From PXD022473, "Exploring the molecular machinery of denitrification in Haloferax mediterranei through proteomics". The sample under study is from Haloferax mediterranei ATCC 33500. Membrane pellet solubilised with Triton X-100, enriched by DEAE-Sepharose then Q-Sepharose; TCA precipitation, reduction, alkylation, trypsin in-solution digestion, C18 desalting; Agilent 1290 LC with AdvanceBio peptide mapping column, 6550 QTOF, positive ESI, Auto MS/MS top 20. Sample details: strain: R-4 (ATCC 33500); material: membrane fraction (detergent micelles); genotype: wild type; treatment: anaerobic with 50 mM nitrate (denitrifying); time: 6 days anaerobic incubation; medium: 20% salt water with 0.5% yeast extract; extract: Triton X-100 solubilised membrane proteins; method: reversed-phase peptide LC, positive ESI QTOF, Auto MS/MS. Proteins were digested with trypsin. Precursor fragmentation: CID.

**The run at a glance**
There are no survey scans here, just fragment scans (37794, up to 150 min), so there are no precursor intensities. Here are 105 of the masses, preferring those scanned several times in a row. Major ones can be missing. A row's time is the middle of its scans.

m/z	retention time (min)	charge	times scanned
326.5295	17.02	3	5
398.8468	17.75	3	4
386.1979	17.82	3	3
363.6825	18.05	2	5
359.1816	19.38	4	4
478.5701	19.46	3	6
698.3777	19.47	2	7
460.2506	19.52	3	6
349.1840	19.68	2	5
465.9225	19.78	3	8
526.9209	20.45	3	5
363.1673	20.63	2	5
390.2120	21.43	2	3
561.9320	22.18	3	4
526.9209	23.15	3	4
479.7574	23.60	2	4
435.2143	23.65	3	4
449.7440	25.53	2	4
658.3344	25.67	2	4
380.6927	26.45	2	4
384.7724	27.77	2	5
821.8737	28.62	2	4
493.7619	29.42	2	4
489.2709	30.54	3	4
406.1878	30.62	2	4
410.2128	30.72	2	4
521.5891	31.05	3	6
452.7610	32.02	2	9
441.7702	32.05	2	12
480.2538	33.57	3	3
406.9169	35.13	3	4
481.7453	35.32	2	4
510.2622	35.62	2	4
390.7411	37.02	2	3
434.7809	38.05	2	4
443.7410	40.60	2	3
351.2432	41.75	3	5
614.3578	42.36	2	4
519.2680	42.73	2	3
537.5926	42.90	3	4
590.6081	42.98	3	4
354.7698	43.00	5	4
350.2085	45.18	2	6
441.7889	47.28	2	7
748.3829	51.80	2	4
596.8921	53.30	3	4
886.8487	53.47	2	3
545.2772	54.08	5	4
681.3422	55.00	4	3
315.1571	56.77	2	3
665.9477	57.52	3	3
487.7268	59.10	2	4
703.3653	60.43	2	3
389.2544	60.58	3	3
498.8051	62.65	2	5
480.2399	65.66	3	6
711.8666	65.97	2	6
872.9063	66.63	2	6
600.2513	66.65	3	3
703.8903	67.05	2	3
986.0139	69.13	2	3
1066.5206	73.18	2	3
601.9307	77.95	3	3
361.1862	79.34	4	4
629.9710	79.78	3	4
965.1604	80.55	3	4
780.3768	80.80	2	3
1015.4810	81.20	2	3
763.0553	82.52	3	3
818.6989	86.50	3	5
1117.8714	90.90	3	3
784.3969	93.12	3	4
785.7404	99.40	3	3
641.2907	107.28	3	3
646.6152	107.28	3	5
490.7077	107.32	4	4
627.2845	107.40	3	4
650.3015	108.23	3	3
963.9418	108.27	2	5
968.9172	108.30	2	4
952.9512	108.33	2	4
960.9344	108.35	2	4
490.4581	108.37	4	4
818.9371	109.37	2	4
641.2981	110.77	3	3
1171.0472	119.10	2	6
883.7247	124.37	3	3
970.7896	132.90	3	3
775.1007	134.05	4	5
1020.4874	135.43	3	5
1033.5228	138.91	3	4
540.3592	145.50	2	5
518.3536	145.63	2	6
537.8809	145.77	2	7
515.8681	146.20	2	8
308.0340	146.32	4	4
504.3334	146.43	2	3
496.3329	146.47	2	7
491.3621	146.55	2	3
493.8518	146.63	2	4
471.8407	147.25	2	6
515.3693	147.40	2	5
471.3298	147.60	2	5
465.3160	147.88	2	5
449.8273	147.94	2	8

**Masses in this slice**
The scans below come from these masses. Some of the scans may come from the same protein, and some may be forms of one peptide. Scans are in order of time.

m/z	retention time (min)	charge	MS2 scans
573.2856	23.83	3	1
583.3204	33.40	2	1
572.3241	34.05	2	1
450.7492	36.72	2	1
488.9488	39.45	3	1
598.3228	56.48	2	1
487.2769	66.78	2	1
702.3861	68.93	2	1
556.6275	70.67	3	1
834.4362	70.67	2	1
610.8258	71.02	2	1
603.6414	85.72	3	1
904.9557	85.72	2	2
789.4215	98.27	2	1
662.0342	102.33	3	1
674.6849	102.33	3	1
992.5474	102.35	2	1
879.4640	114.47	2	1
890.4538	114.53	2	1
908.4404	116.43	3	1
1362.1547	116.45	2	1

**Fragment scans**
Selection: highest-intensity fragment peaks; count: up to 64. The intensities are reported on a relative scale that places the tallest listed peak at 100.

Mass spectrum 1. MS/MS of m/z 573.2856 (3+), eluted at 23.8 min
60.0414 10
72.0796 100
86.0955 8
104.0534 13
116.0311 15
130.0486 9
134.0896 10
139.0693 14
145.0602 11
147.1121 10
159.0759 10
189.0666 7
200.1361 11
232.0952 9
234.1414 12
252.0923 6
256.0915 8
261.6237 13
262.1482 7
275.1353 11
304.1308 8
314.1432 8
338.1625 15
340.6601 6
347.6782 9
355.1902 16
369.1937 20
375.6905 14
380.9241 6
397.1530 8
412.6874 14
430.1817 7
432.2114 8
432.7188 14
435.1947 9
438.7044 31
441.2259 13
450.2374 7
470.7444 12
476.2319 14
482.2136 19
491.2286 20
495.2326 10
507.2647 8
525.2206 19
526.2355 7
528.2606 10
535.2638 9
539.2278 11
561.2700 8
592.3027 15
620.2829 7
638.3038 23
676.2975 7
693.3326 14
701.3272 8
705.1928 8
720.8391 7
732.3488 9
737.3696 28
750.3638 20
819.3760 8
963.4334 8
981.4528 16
Best candidate: MGHAGAIVSGSGTGTAESK (confidence 0.90)
Peak annotations: Imm-V at 72.0796; y10-H2O^2 at 438.7044; b8 at 737.3696; b7 at 638.3038; y8 at 750.3638; y11^2 at 491.2286; b8^2 at 369.1937; y11-H2O^2 at 482.2136; b6 at 525.2206; y11 at 981.4528; y6 at 592.3027; y7-H2O^2 at 338.1625; y8^2 at 375.6905; y7 at 693.3326; Imm-M at 104.0534; b10^2 at 441.2259; y2 at 234.1414; int. SG at 145.0602; int. GT at 159.0759; y1 at 147.1121; y8-H2O at 732.3488; y5 at 535.2638; b10-H2O^2 at 432.2114; y9-H2O at 819.3760; y11-H2O at 963.4334; Imm-L/I at 86.0955; b2 at 189.0666

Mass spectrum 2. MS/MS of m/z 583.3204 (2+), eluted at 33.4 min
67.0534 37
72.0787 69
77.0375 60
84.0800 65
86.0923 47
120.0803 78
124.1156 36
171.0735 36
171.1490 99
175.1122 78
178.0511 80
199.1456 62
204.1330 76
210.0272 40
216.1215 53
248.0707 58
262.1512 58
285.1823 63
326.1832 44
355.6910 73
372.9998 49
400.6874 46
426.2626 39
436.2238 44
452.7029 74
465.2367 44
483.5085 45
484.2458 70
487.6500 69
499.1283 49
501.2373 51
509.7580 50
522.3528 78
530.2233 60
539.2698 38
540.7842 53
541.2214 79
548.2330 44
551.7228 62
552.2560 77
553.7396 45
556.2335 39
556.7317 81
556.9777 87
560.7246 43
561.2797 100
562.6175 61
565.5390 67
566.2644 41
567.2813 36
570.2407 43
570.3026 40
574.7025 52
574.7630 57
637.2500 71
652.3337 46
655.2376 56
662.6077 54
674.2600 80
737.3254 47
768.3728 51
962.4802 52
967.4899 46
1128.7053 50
Best candidate: no peptide assigned

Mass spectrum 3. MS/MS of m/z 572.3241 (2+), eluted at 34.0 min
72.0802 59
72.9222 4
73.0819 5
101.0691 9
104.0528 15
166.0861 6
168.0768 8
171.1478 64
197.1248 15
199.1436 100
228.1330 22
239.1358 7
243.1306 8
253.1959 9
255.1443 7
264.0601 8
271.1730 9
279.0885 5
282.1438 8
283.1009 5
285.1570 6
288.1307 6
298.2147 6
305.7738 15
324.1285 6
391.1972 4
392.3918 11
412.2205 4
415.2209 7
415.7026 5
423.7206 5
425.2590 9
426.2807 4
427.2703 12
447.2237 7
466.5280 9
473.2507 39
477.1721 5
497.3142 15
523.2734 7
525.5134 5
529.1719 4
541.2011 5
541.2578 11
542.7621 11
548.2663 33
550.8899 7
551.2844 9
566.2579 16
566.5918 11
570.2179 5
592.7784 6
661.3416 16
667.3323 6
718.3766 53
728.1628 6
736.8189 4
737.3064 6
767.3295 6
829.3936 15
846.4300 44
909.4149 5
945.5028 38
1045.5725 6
Best candidate: VVVQGITGGEGK (confidence 0.99)
Peak annotations: b2 at 199.1436; a2 at 171.1478; Imm-V at 72.0802; y8 at 718.3766; y9 at 846.4300; y10^2 at 473.2507; y10 at 945.5028; y6 at 548.2663; int. VQ at 228.1330; y7 at 661.3416; y9-NH3 at 829.3936; y5 at 447.2237; int. VQG at 285.1570; b3 at 298.2147; y9^2 at 423.7206

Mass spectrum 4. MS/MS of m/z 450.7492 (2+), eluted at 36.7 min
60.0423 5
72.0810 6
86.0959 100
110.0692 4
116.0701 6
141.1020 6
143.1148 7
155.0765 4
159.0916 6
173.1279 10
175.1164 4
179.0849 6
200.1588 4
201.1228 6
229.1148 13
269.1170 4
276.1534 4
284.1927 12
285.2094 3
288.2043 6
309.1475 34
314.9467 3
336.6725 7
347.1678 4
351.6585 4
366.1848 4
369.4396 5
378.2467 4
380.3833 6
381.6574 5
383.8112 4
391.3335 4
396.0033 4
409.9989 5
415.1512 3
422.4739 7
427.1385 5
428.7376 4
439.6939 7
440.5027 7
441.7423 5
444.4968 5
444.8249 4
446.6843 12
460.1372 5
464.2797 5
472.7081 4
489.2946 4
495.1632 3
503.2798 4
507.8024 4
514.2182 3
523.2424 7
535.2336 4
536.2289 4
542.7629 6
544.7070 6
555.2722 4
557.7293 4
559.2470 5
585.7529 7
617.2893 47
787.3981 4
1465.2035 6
Best candidate: LGIPTEDR (confidence 0.55)
Peak annotations: Imm-L/I at 86.0959; y5 at 617.2893; y5^2 at 309.1475; b3 at 284.1927; precursor-H2O^2 at 441.7423; b5-H2O at 464.2797; y7 at 787.3981; y1 at 175.1164

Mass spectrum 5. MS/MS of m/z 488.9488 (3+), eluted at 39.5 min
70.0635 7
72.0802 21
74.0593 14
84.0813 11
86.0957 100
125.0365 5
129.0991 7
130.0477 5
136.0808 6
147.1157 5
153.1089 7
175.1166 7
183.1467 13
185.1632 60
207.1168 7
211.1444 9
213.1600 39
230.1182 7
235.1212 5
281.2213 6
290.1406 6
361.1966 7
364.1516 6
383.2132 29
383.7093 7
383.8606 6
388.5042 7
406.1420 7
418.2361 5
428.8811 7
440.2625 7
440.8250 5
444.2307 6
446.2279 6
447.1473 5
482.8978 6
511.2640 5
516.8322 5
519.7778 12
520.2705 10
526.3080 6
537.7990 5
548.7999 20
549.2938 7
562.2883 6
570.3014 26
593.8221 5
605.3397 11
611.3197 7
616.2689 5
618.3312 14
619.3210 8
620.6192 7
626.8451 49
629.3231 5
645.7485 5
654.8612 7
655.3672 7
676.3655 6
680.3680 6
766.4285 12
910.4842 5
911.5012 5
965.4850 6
Best candidate: IVITGAK(+43.01)QVEHAR (confidence 0.80)
Peak annotations: Imm-L/I at 86.0957; a2 at 185.1632; y11^2 at 626.8451; b2 at 213.1600; y3 at 383.2132; y10^2 at 570.3014; Imm-V at 72.0802; Imm-T at 74.0593; y11-NH3^2 at 618.3312; y9^2 at 519.7778; y6-H2O^2 at 361.1966; y5 at 611.3197; y1 at 175.1166; y12^2 at 676.3655; y9-NH3^2 at 511.2640; y7 at 910.4842

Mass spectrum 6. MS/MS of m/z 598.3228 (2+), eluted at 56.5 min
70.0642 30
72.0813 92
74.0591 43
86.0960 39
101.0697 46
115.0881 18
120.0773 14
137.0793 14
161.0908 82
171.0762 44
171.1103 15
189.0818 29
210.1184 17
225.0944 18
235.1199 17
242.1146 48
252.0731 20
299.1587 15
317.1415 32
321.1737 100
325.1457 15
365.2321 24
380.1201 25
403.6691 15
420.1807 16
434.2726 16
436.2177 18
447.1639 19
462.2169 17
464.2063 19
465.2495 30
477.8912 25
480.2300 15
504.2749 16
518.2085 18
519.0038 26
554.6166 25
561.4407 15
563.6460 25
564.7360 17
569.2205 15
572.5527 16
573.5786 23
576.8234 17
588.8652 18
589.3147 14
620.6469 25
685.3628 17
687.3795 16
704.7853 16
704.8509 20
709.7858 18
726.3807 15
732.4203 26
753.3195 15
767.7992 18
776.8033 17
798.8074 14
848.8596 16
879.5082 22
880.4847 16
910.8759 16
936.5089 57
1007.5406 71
Best candidate: STAGFNALISSK (confidence 0.90)
Peak annotations: y3 at 321.1737; a2 at 161.0908; y10 at 1007.5406; y9 at 936.5089; b3-H2O at 242.1146; b2-H2O at 171.0762; Imm-T at 74.0591; Imm-L/I at 86.0960; b4 at 317.1415; b2 at 189.0818; y7 at 732.4203; b5 at 464.2063; a5 at 436.2177; y10^2 at 504.2749; Imm-F at 120.0773; precursor-H2O^2 at 589.3147

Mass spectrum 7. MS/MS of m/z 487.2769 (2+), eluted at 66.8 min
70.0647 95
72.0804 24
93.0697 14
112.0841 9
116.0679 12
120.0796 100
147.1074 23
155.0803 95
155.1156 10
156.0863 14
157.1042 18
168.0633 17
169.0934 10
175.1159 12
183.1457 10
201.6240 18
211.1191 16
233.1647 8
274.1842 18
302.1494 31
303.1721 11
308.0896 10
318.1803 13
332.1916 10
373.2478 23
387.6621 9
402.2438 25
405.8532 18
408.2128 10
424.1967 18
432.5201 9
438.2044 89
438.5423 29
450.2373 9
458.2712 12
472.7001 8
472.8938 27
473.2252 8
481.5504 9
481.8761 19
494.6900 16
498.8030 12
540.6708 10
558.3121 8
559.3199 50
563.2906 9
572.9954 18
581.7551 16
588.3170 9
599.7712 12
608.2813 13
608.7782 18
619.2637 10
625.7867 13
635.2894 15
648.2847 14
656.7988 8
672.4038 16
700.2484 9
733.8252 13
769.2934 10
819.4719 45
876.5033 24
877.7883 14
Best candidate: PGFLADVVR (confidence 0.99)
Peak annotations: Imm-F at 120.0796; b2 at 155.0803; Imm-P at 70.0647; y5 at 559.3199; y7 at 819.4719; b3 at 302.1494; Imm-V at 72.0804; y8 at 876.5033; y2 at 274.1842; y6 at 672.4038; int. GFL at 318.1803; y1 at 175.1159

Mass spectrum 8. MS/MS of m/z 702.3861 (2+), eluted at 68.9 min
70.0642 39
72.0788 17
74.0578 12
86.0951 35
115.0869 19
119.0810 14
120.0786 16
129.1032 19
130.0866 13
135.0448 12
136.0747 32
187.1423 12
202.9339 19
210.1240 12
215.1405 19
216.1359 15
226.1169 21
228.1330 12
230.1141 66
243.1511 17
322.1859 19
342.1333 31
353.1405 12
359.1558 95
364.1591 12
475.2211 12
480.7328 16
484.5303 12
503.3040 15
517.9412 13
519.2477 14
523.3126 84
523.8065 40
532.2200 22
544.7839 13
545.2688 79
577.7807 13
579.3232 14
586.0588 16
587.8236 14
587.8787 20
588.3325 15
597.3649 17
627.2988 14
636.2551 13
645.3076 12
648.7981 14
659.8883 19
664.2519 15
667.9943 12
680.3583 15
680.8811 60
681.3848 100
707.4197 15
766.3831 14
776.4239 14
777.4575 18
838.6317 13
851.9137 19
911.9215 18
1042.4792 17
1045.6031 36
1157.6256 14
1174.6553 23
Best candidate: no peptide assigned

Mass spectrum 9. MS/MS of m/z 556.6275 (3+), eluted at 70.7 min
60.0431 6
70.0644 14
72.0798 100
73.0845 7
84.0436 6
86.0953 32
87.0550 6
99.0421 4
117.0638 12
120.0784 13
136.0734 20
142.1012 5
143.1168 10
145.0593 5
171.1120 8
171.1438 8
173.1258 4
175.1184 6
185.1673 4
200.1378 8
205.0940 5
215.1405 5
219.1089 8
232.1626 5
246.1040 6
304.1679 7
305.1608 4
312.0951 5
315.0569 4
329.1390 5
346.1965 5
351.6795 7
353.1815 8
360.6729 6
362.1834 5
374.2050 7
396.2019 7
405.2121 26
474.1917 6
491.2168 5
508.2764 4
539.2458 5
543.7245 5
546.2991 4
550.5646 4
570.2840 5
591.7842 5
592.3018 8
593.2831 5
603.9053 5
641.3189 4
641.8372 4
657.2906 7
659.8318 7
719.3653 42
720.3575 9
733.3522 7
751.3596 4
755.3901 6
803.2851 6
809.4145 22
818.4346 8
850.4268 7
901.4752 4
Best candidate: SGTLTYQVVSNLTER (confidence 0.99)
Peak annotations: Imm-V at 72.0798; y6 at 719.3653; Imm-L/I at 86.0953; y3 at 405.2121; Imm-Y at 136.0734; a2 at 117.0638; y7 at 818.4346; b8 at 850.4268; Imm-V 13C at 73.0845; b7-H2O at 733.3522; Imm-E-H2O at 84.0436; Imm-N at 87.0550; Imm-S at 60.0431; y1 at 175.1184; b2 at 145.0593; b7 at 751.3596

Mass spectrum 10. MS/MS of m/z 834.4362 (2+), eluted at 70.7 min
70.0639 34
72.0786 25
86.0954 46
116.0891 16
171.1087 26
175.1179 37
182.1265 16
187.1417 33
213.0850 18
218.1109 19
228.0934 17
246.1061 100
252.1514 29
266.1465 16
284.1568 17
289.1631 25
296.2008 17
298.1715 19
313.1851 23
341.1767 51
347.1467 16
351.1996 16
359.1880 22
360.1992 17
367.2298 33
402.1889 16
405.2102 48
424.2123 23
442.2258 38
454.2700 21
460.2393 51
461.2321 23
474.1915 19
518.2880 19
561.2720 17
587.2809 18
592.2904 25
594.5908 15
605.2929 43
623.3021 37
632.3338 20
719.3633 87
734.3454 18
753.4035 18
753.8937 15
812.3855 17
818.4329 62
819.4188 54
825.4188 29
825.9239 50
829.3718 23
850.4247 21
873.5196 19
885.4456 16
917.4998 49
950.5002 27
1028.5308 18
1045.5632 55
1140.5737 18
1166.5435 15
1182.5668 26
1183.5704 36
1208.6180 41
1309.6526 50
The same neutral mass as scan 9, in a different charge state and at about the same time. Shared peaks include that scan's b8, y1, y3, y6 and y7.
Best candidate: SGTLTYQVVSNLTER (confidence 0.99)
Peak annotations: b3 at 246.1061; y6 at 719.3633; y7 at 818.4329; y9 at 1045.5632; b4-H2O at 341.1767; b5 at 460.2393; precursor-NH3^2 at 825.9239; y11 at 1309.6526; y8 at 917.4998; y3 at 405.2102; Imm-L/I at 86.0954; b6-H2O at 605.2929; y10 at 1208.6180; b5-H2O at 442.2258; b6 at 623.3021; y1 at 175.1179; precursor-H2O^2 at 825.4188; Imm-V at 72.0786; b4 at 359.1880; b8 at 850.4247; y5 at 632.3338; y4 at 518.2880; a3 at 218.1109; b7-NH3 at 734.3454; y13-H2O^2 at 753.4035; y9-NH3 at 1028.5308; b3-H2O at 228.0934; y13-NH3^2 at 753.8937

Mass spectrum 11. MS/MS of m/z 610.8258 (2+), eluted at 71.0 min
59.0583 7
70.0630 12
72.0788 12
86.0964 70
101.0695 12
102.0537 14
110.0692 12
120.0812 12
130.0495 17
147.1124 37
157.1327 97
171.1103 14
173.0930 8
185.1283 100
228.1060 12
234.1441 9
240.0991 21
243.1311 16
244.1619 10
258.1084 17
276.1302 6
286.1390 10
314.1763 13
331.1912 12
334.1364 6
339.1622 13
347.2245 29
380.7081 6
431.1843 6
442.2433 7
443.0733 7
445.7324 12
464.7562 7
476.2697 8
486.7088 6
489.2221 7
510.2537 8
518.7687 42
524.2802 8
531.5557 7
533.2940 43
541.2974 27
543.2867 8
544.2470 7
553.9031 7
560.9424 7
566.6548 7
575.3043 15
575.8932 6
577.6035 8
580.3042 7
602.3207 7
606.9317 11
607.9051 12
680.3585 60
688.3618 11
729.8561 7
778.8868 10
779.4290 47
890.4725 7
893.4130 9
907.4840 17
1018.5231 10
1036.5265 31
Best candidate: ALEQVFGELSK (confidence 0.90)
Peak annotations: b2 at 185.1283; a2 at 157.1327; Imm-L/I at 86.0964; y6 at 680.3585; y7 at 779.4290; y5 at 533.2940; y9^2 at 518.7687; y1 at 147.1124; y9 at 1036.5265; y3 at 347.2245; b5 at 541.2974; int. EQ-H2O at 240.0991; int. EQ at 258.1084; y8 at 907.4840; int. LE at 243.1311; y10^2 at 575.3043; Imm-E at 102.0537; Imm-F at 120.0812; Imm-V at 72.0788; y8-NH3^2 at 445.7324; Imm-Q at 101.0695; b6 at 688.3618; y9-H2O at 1018.5231; y2 at 234.1441; y9-NH3^2 at 510.2537; y4 at 476.2697; precursor-NH3^2 at 602.3207; int. FGE at 334.1364

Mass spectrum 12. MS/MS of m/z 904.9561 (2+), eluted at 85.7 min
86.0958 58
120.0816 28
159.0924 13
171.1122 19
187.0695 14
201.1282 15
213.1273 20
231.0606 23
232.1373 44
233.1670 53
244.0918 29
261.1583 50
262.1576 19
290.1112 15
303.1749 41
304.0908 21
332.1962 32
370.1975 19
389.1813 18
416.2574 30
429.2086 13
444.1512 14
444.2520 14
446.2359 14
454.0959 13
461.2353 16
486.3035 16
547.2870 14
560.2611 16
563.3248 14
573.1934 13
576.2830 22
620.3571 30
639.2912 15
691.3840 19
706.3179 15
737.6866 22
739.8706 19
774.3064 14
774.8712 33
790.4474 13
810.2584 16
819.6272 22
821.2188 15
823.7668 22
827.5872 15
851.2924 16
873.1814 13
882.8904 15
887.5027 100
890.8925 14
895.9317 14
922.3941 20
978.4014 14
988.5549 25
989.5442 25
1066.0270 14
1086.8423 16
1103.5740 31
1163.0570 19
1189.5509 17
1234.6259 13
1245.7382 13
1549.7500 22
Best candidate: FIAENMDTPVAGFIAGR (confidence 0.99)
Peak annotations: y9 at 887.5027; Imm-L/I at 86.0958; a2 at 233.1670; b2 at 261.1583; y2 at 232.1373; y3 at 303.1749; y15^2 at 774.8712; b3 at 332.1962; y11 at 1103.5740; y4 at 416.2574; int. EN at 244.0918; Imm-F at 120.0816; y10 at 988.5549; b8 at 922.3941; y7 at 691.3840; int. VA at 171.1122; b11 at 1189.5509; b4 at 461.2353; b6 at 706.3179; y5 at 563.3248; precursor-H2O^2 at 895.9317; y9^2 at 444.2520; y12 at 1234.6259; y8 at 790.4474

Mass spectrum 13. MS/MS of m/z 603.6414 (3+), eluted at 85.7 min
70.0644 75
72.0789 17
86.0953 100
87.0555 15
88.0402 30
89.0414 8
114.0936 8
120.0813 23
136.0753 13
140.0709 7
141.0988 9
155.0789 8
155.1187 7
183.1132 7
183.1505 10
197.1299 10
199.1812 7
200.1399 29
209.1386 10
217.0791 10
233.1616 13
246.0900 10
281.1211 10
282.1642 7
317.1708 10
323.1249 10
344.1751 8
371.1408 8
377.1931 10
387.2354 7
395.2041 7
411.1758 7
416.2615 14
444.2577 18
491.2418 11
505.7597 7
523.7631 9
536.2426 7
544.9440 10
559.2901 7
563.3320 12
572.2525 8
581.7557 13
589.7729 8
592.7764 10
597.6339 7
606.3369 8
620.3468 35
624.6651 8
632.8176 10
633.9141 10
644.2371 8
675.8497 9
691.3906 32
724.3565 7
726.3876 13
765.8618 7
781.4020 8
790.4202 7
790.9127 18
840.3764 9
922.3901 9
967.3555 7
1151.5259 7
Same neutral mass as scan 12, in a different charge state and at about the same time. Recurring here: scan 12's b8, y4, y5, y7 and y9^2.
Best candidate: FIAENMDTPVAGFIAGR (confidence 0.90)
Peak annotations: Imm-L/I at 86.0953; Imm-P at 70.0644; y6 at 620.3468; y7 at 691.3906; Imm-D at 88.0402; Imm-F at 120.0813; y9^2 at 444.2577; Imm-V at 72.0789; Imm-N at 87.0555; y4 at 416.2615; a2 at 233.1616; y5 at 563.3320; int. NM at 246.0900; int. PV at 197.1299; b8 at 922.3901; y15-H2O^2 at 765.8618; y5^2 at 282.1642; precursor-H2O^3 at 597.6339

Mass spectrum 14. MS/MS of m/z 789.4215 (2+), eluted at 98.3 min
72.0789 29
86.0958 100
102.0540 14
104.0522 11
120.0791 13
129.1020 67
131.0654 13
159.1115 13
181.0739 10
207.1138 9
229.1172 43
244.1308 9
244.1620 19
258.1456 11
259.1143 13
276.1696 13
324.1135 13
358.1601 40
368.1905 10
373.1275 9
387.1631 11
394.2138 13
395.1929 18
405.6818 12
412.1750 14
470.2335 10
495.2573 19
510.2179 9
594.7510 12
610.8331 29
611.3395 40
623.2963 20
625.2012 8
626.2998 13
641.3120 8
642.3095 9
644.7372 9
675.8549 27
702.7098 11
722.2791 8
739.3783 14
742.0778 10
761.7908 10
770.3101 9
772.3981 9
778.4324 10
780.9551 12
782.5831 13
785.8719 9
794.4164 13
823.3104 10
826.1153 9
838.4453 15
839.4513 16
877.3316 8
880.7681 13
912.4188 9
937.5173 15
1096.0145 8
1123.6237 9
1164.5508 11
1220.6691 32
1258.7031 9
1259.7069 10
Best candidate: IDEPSVVVLMFGSGK (confidence 0.99)
Peak annotations: Imm-L/I at 86.0958; y1-H2O at 129.1020; b2 at 229.1172; y12^2 13C at 611.3395; b3 at 358.1601; y12 at 1220.6691; y12^2 at 610.8331; Imm-V at 72.0789; b6-H2O at 623.2963; y5 at 495.2573; b8 at 839.4513; y9 at 937.5173; y8 at 838.4453; y7 at 739.3783; Imm-E at 102.0540; y6 at 626.2998; Imm-F at 120.0791; Imm-M at 104.0522; y11 at 1123.6237; b6 at 641.3120

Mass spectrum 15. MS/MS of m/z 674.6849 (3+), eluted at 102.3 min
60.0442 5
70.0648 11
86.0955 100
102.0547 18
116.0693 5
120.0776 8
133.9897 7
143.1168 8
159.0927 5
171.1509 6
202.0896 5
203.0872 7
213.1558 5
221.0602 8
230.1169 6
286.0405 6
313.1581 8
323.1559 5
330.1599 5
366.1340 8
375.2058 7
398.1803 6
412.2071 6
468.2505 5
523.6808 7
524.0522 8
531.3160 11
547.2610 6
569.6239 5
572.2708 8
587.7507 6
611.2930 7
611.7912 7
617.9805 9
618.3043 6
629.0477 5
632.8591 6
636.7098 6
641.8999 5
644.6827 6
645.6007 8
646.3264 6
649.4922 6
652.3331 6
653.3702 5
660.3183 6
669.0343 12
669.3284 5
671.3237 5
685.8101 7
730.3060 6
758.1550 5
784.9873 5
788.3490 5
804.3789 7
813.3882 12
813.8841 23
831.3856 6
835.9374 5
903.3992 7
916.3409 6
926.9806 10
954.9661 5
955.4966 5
Best candidate: no confident match

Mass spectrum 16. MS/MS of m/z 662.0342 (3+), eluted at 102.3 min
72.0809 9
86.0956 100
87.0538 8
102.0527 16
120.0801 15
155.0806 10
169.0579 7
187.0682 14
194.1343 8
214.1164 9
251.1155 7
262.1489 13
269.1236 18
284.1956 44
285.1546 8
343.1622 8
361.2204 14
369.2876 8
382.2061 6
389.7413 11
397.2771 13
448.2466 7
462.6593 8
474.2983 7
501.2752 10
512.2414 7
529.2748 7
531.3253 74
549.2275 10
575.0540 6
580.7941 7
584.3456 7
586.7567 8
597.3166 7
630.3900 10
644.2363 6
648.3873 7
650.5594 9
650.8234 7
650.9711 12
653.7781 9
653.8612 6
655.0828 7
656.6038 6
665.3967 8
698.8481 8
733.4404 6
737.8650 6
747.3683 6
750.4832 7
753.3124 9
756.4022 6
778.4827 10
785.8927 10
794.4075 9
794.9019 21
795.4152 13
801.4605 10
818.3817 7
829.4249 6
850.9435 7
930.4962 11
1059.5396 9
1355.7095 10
Best candidate: LGILPGNIFEEGNVGLVSR (confidence 0.99)
Peak annotations: Imm-L/I at 86.0956; y5 at 531.3253; b3 at 284.1956; int. PGN at 269.1236; Imm-F at 120.0801; y3 at 361.2204; y2 at 262.1489; b4 at 397.2771; y9 at 930.4962; y6 at 630.3900; y8 at 801.4605; int. PG at 155.0806; y15-NH3^2 at 785.8927; b8 at 778.4827; int. NV at 214.1164; y15^2 at 794.4075; y10 at 1059.5396; Imm-V at 72.0809; a4 at 369.2876; Imm-N at 87.0538; int. GNI at 285.1546; b7 at 665.3967; int. PGNIF at 529.2748; y4 at 474.2983; y16^2 at 850.9435; a8 at 750.4832; int. LPGN at 382.2061

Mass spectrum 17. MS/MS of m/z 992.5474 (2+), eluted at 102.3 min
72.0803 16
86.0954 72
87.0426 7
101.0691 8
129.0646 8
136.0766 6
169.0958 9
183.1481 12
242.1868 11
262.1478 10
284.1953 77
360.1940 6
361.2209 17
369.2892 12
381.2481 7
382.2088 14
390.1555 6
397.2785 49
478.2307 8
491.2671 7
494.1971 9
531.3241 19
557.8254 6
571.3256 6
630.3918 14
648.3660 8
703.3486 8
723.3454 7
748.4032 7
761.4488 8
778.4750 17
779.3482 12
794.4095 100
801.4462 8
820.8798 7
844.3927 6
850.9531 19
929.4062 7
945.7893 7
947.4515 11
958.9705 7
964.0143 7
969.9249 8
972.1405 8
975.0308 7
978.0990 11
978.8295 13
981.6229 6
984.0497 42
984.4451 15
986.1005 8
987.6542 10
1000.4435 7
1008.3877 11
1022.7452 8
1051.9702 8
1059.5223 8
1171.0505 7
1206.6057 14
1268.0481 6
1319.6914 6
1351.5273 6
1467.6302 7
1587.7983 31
Same neutral mass as scan 16, at another charge and at about the same time. The peaks in common include that scan's y2, y3, y5, y6, y8, y10, y15^2 and y16^2.
Best candidate: LGILPGNIFEEGNVGLVSR (confidence 0.99)
Peak annotations: y15^2 at 794.4095; b3 at 284.1953; Imm-L/I at 86.0954; b4 at 397.2785; precursor-NH3^2 at 984.0497; y15 at 1587.7983; y16^2 at 850.9531; y5 at 531.3241; b8 at 778.4750; y3 at 361.2209; Imm-V at 72.0803; y11 at 1206.6057; int. LPGN at 382.2088; y6 at 630.3918; y2 at 262.1478; y8 at 801.4462; b7-NH3 at 648.3660; y10 at 1059.5223; b8-NH3 at 761.4488; int. GILP at 381.2481; y12 at 1319.6914

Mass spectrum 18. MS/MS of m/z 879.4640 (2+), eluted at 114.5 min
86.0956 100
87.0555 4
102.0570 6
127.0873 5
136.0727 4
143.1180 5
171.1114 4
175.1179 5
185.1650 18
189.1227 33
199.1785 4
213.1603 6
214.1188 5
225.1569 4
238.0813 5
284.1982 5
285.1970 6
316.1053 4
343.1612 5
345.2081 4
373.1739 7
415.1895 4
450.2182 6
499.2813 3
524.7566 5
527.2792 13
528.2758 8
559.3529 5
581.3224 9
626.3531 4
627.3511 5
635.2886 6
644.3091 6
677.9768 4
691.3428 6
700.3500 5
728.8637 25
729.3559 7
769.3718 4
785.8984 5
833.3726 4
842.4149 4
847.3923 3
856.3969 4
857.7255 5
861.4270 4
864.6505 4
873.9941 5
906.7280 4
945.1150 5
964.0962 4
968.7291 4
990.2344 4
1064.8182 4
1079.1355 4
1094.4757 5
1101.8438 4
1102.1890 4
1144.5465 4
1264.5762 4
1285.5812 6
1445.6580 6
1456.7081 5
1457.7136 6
Best candidate: EAINVVTDEIDSLGLLG (confidence 0.90)
Peak annotations: Imm-L/I at 86.0956; y2 at 189.1227; b5 at 527.2792; b14 13C at 1457.7136; b14 at 1456.7081; y3-H2O at 284.1982; y6 at 559.3529; b8 at 842.4149; b6 at 626.3531; y2-H2O at 171.1114; Imm-N at 87.0555; a5 at 499.2813

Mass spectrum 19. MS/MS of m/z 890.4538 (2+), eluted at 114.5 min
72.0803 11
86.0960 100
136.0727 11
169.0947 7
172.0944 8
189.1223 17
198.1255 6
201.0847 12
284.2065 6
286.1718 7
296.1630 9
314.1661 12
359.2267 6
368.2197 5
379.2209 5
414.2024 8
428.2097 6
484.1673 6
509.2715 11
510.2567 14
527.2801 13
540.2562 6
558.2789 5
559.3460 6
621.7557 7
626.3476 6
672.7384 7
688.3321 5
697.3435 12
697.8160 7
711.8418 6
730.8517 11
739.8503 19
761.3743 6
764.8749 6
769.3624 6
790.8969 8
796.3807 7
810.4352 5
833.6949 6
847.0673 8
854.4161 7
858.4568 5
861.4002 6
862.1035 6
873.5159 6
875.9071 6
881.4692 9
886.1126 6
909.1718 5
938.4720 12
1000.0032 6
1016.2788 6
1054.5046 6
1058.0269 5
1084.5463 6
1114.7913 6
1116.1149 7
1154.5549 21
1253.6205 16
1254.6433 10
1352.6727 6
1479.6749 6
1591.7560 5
Against scan 18, the neutral mass is about 21.98 Da heavier. Shared peaks include that scan's b5, b6, y2 and y6.
Best candidate: EAINVVTDEIDSLGLLG + a sodium ion in place of a proton (+21.982 Da) (site open) (confidence 0.90)
Peak annotations: Imm-L/I at 86.0960; y11 at 1154.5549; y2 at 189.1223; y12 at 1253.6205; b5-NH3 at 510.2567; b5 at 527.2801; y9 at 938.4720; b3 at 314.1661; b2 at 201.0847; b5-H2O at 509.2715; Imm-V at 72.0803; b3-H2O at 296.1630; a3 at 286.1718; y4 at 359.2267; y13 at 1352.6727; y6 at 559.3460; b6 at 626.3476; b4 at 428.2097; b10 at 1084.5463; b15 at 1591.7560

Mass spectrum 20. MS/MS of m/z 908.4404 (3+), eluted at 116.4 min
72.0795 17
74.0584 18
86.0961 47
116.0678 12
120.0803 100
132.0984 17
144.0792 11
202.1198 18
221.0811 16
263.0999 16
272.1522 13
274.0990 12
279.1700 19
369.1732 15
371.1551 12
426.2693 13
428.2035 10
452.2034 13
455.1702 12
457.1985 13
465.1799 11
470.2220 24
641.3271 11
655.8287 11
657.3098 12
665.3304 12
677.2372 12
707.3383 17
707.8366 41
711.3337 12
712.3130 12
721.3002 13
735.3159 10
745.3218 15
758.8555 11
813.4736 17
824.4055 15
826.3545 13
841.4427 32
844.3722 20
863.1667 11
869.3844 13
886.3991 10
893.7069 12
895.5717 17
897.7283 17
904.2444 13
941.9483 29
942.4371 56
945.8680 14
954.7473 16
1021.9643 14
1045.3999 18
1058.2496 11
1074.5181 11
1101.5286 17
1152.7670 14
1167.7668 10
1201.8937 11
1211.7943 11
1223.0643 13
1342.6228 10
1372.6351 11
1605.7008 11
Best candidate: ISALNDAGVPVGDTPEEVADHIEDFL (confidence 0.60)
Peak annotations: Imm-F at 120.0803; Imm-L/I at 86.0961; b9 at 841.4427; y17^2 at 941.9483; int. PVGDT at 470.2220; y2 at 279.1700; y12^2 at 707.3383; Imm-V at 72.0795; b9-NH3 at 824.4055; b24^2 at 1223.0643; int. GDTP at 371.1551

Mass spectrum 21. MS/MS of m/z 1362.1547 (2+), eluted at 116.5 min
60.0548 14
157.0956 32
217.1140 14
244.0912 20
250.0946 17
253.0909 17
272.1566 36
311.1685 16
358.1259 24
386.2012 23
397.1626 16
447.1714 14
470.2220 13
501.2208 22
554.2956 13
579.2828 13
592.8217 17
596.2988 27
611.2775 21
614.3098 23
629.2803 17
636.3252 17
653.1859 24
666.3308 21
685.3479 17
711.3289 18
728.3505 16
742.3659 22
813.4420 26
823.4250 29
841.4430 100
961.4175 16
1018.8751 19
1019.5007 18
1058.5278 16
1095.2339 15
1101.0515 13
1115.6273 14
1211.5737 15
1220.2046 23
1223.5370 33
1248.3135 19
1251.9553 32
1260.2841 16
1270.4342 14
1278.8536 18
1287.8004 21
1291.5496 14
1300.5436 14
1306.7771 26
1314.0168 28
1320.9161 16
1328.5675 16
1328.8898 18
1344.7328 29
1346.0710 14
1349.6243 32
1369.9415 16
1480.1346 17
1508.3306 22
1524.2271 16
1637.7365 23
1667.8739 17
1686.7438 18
Best candidate: ISALNDAGVPVGDTPEEVADHIEDFL (confidence 0.90)
Peak annotations: b9 at 841.4430; b3 at 272.1566; b9-H2O at 823.4250; b6-H2O at 596.2988; a9 at 813.4420; b6 at 614.3098; int. SALN at 386.2012; b8 at 742.3659; int. DAG at 244.0912; y15 at 1686.7438; b7 at 685.3479; y5 at 636.3252; y9 at 1058.5278; int. PVGDT at 470.2220; b22^2 at 1101.0515

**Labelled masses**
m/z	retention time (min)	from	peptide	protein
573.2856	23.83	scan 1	MGHAGAIVSGSGTGTAESK	sucD
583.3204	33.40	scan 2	unknown	-
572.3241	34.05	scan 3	VVVQGITGGEGK	sucD
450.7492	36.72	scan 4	LGIPTEDR (uncertain)	tbp3, if the peptide is right
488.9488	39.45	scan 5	IVITGAK(+43.01)QVEHAR (uncertain)	tbp3, if the peptide is right
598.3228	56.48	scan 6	STAGFNALISSK	nce1
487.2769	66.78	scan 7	PGFLADVVR	nce1
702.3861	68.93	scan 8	unknown	-
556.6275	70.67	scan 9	SGTLTYQVVSNLTER	sucD
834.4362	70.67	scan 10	SGTLTYQVVSNLTER	sucD
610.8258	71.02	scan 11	ALEQVFGELSK	tbp3
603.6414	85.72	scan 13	FIAENMDTPVAGFIAGR	sucD
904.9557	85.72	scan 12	FIAENMDTPVAGFIAGR	sucD
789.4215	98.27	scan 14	IDEPSVVVLMFGSGK	tbp3
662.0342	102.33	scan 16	LGILPGNIFEEGNVGLVSR	sucD
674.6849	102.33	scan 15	unknown	-
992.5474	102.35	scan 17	LGILPGNIFEEGNVGLVSR	sucD
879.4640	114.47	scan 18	EAINVVTDEIDSLGLLG	tbp3
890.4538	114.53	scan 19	EAINVVTDEIDSLGLLG + a sodium ion in place of a proton (+21.982 Da) (site open)	tbp3
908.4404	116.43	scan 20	ISALNDAGVPVGDTPEEVADHIEDFL (uncertain)	sucD, if the peptide is right
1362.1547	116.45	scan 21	ISALNDAGVPVGDTPEEVADHIEDFL	sucD

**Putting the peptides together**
- Scans 1, 3, 9, 10, 12, 13, 16, 17 and 21: 6 peptides of Succinate--CoA ligase [ADP-forming] subunit alpha (sucD, I3R7E4). These scans cover residues 11-22, 135-168, 221-237 and 245-289 of its 289 residues. Scan 20 may belong here too.
- Scans 6 and 7: 2 peptides of Na+/Ca2+-exchanging protein (nce1, I3R2D7). These scans cover residues 148-156 and 294-305 of its 450 residues.
- Scans 11, 14, 18 and 19: 3 peptides of TATA-box-binding protein (tbp3, I3R6J6). These scans cover residues 80-90, 144-158 and 172-188 of its 188 residues. Scans 4 and 5 may belong here too.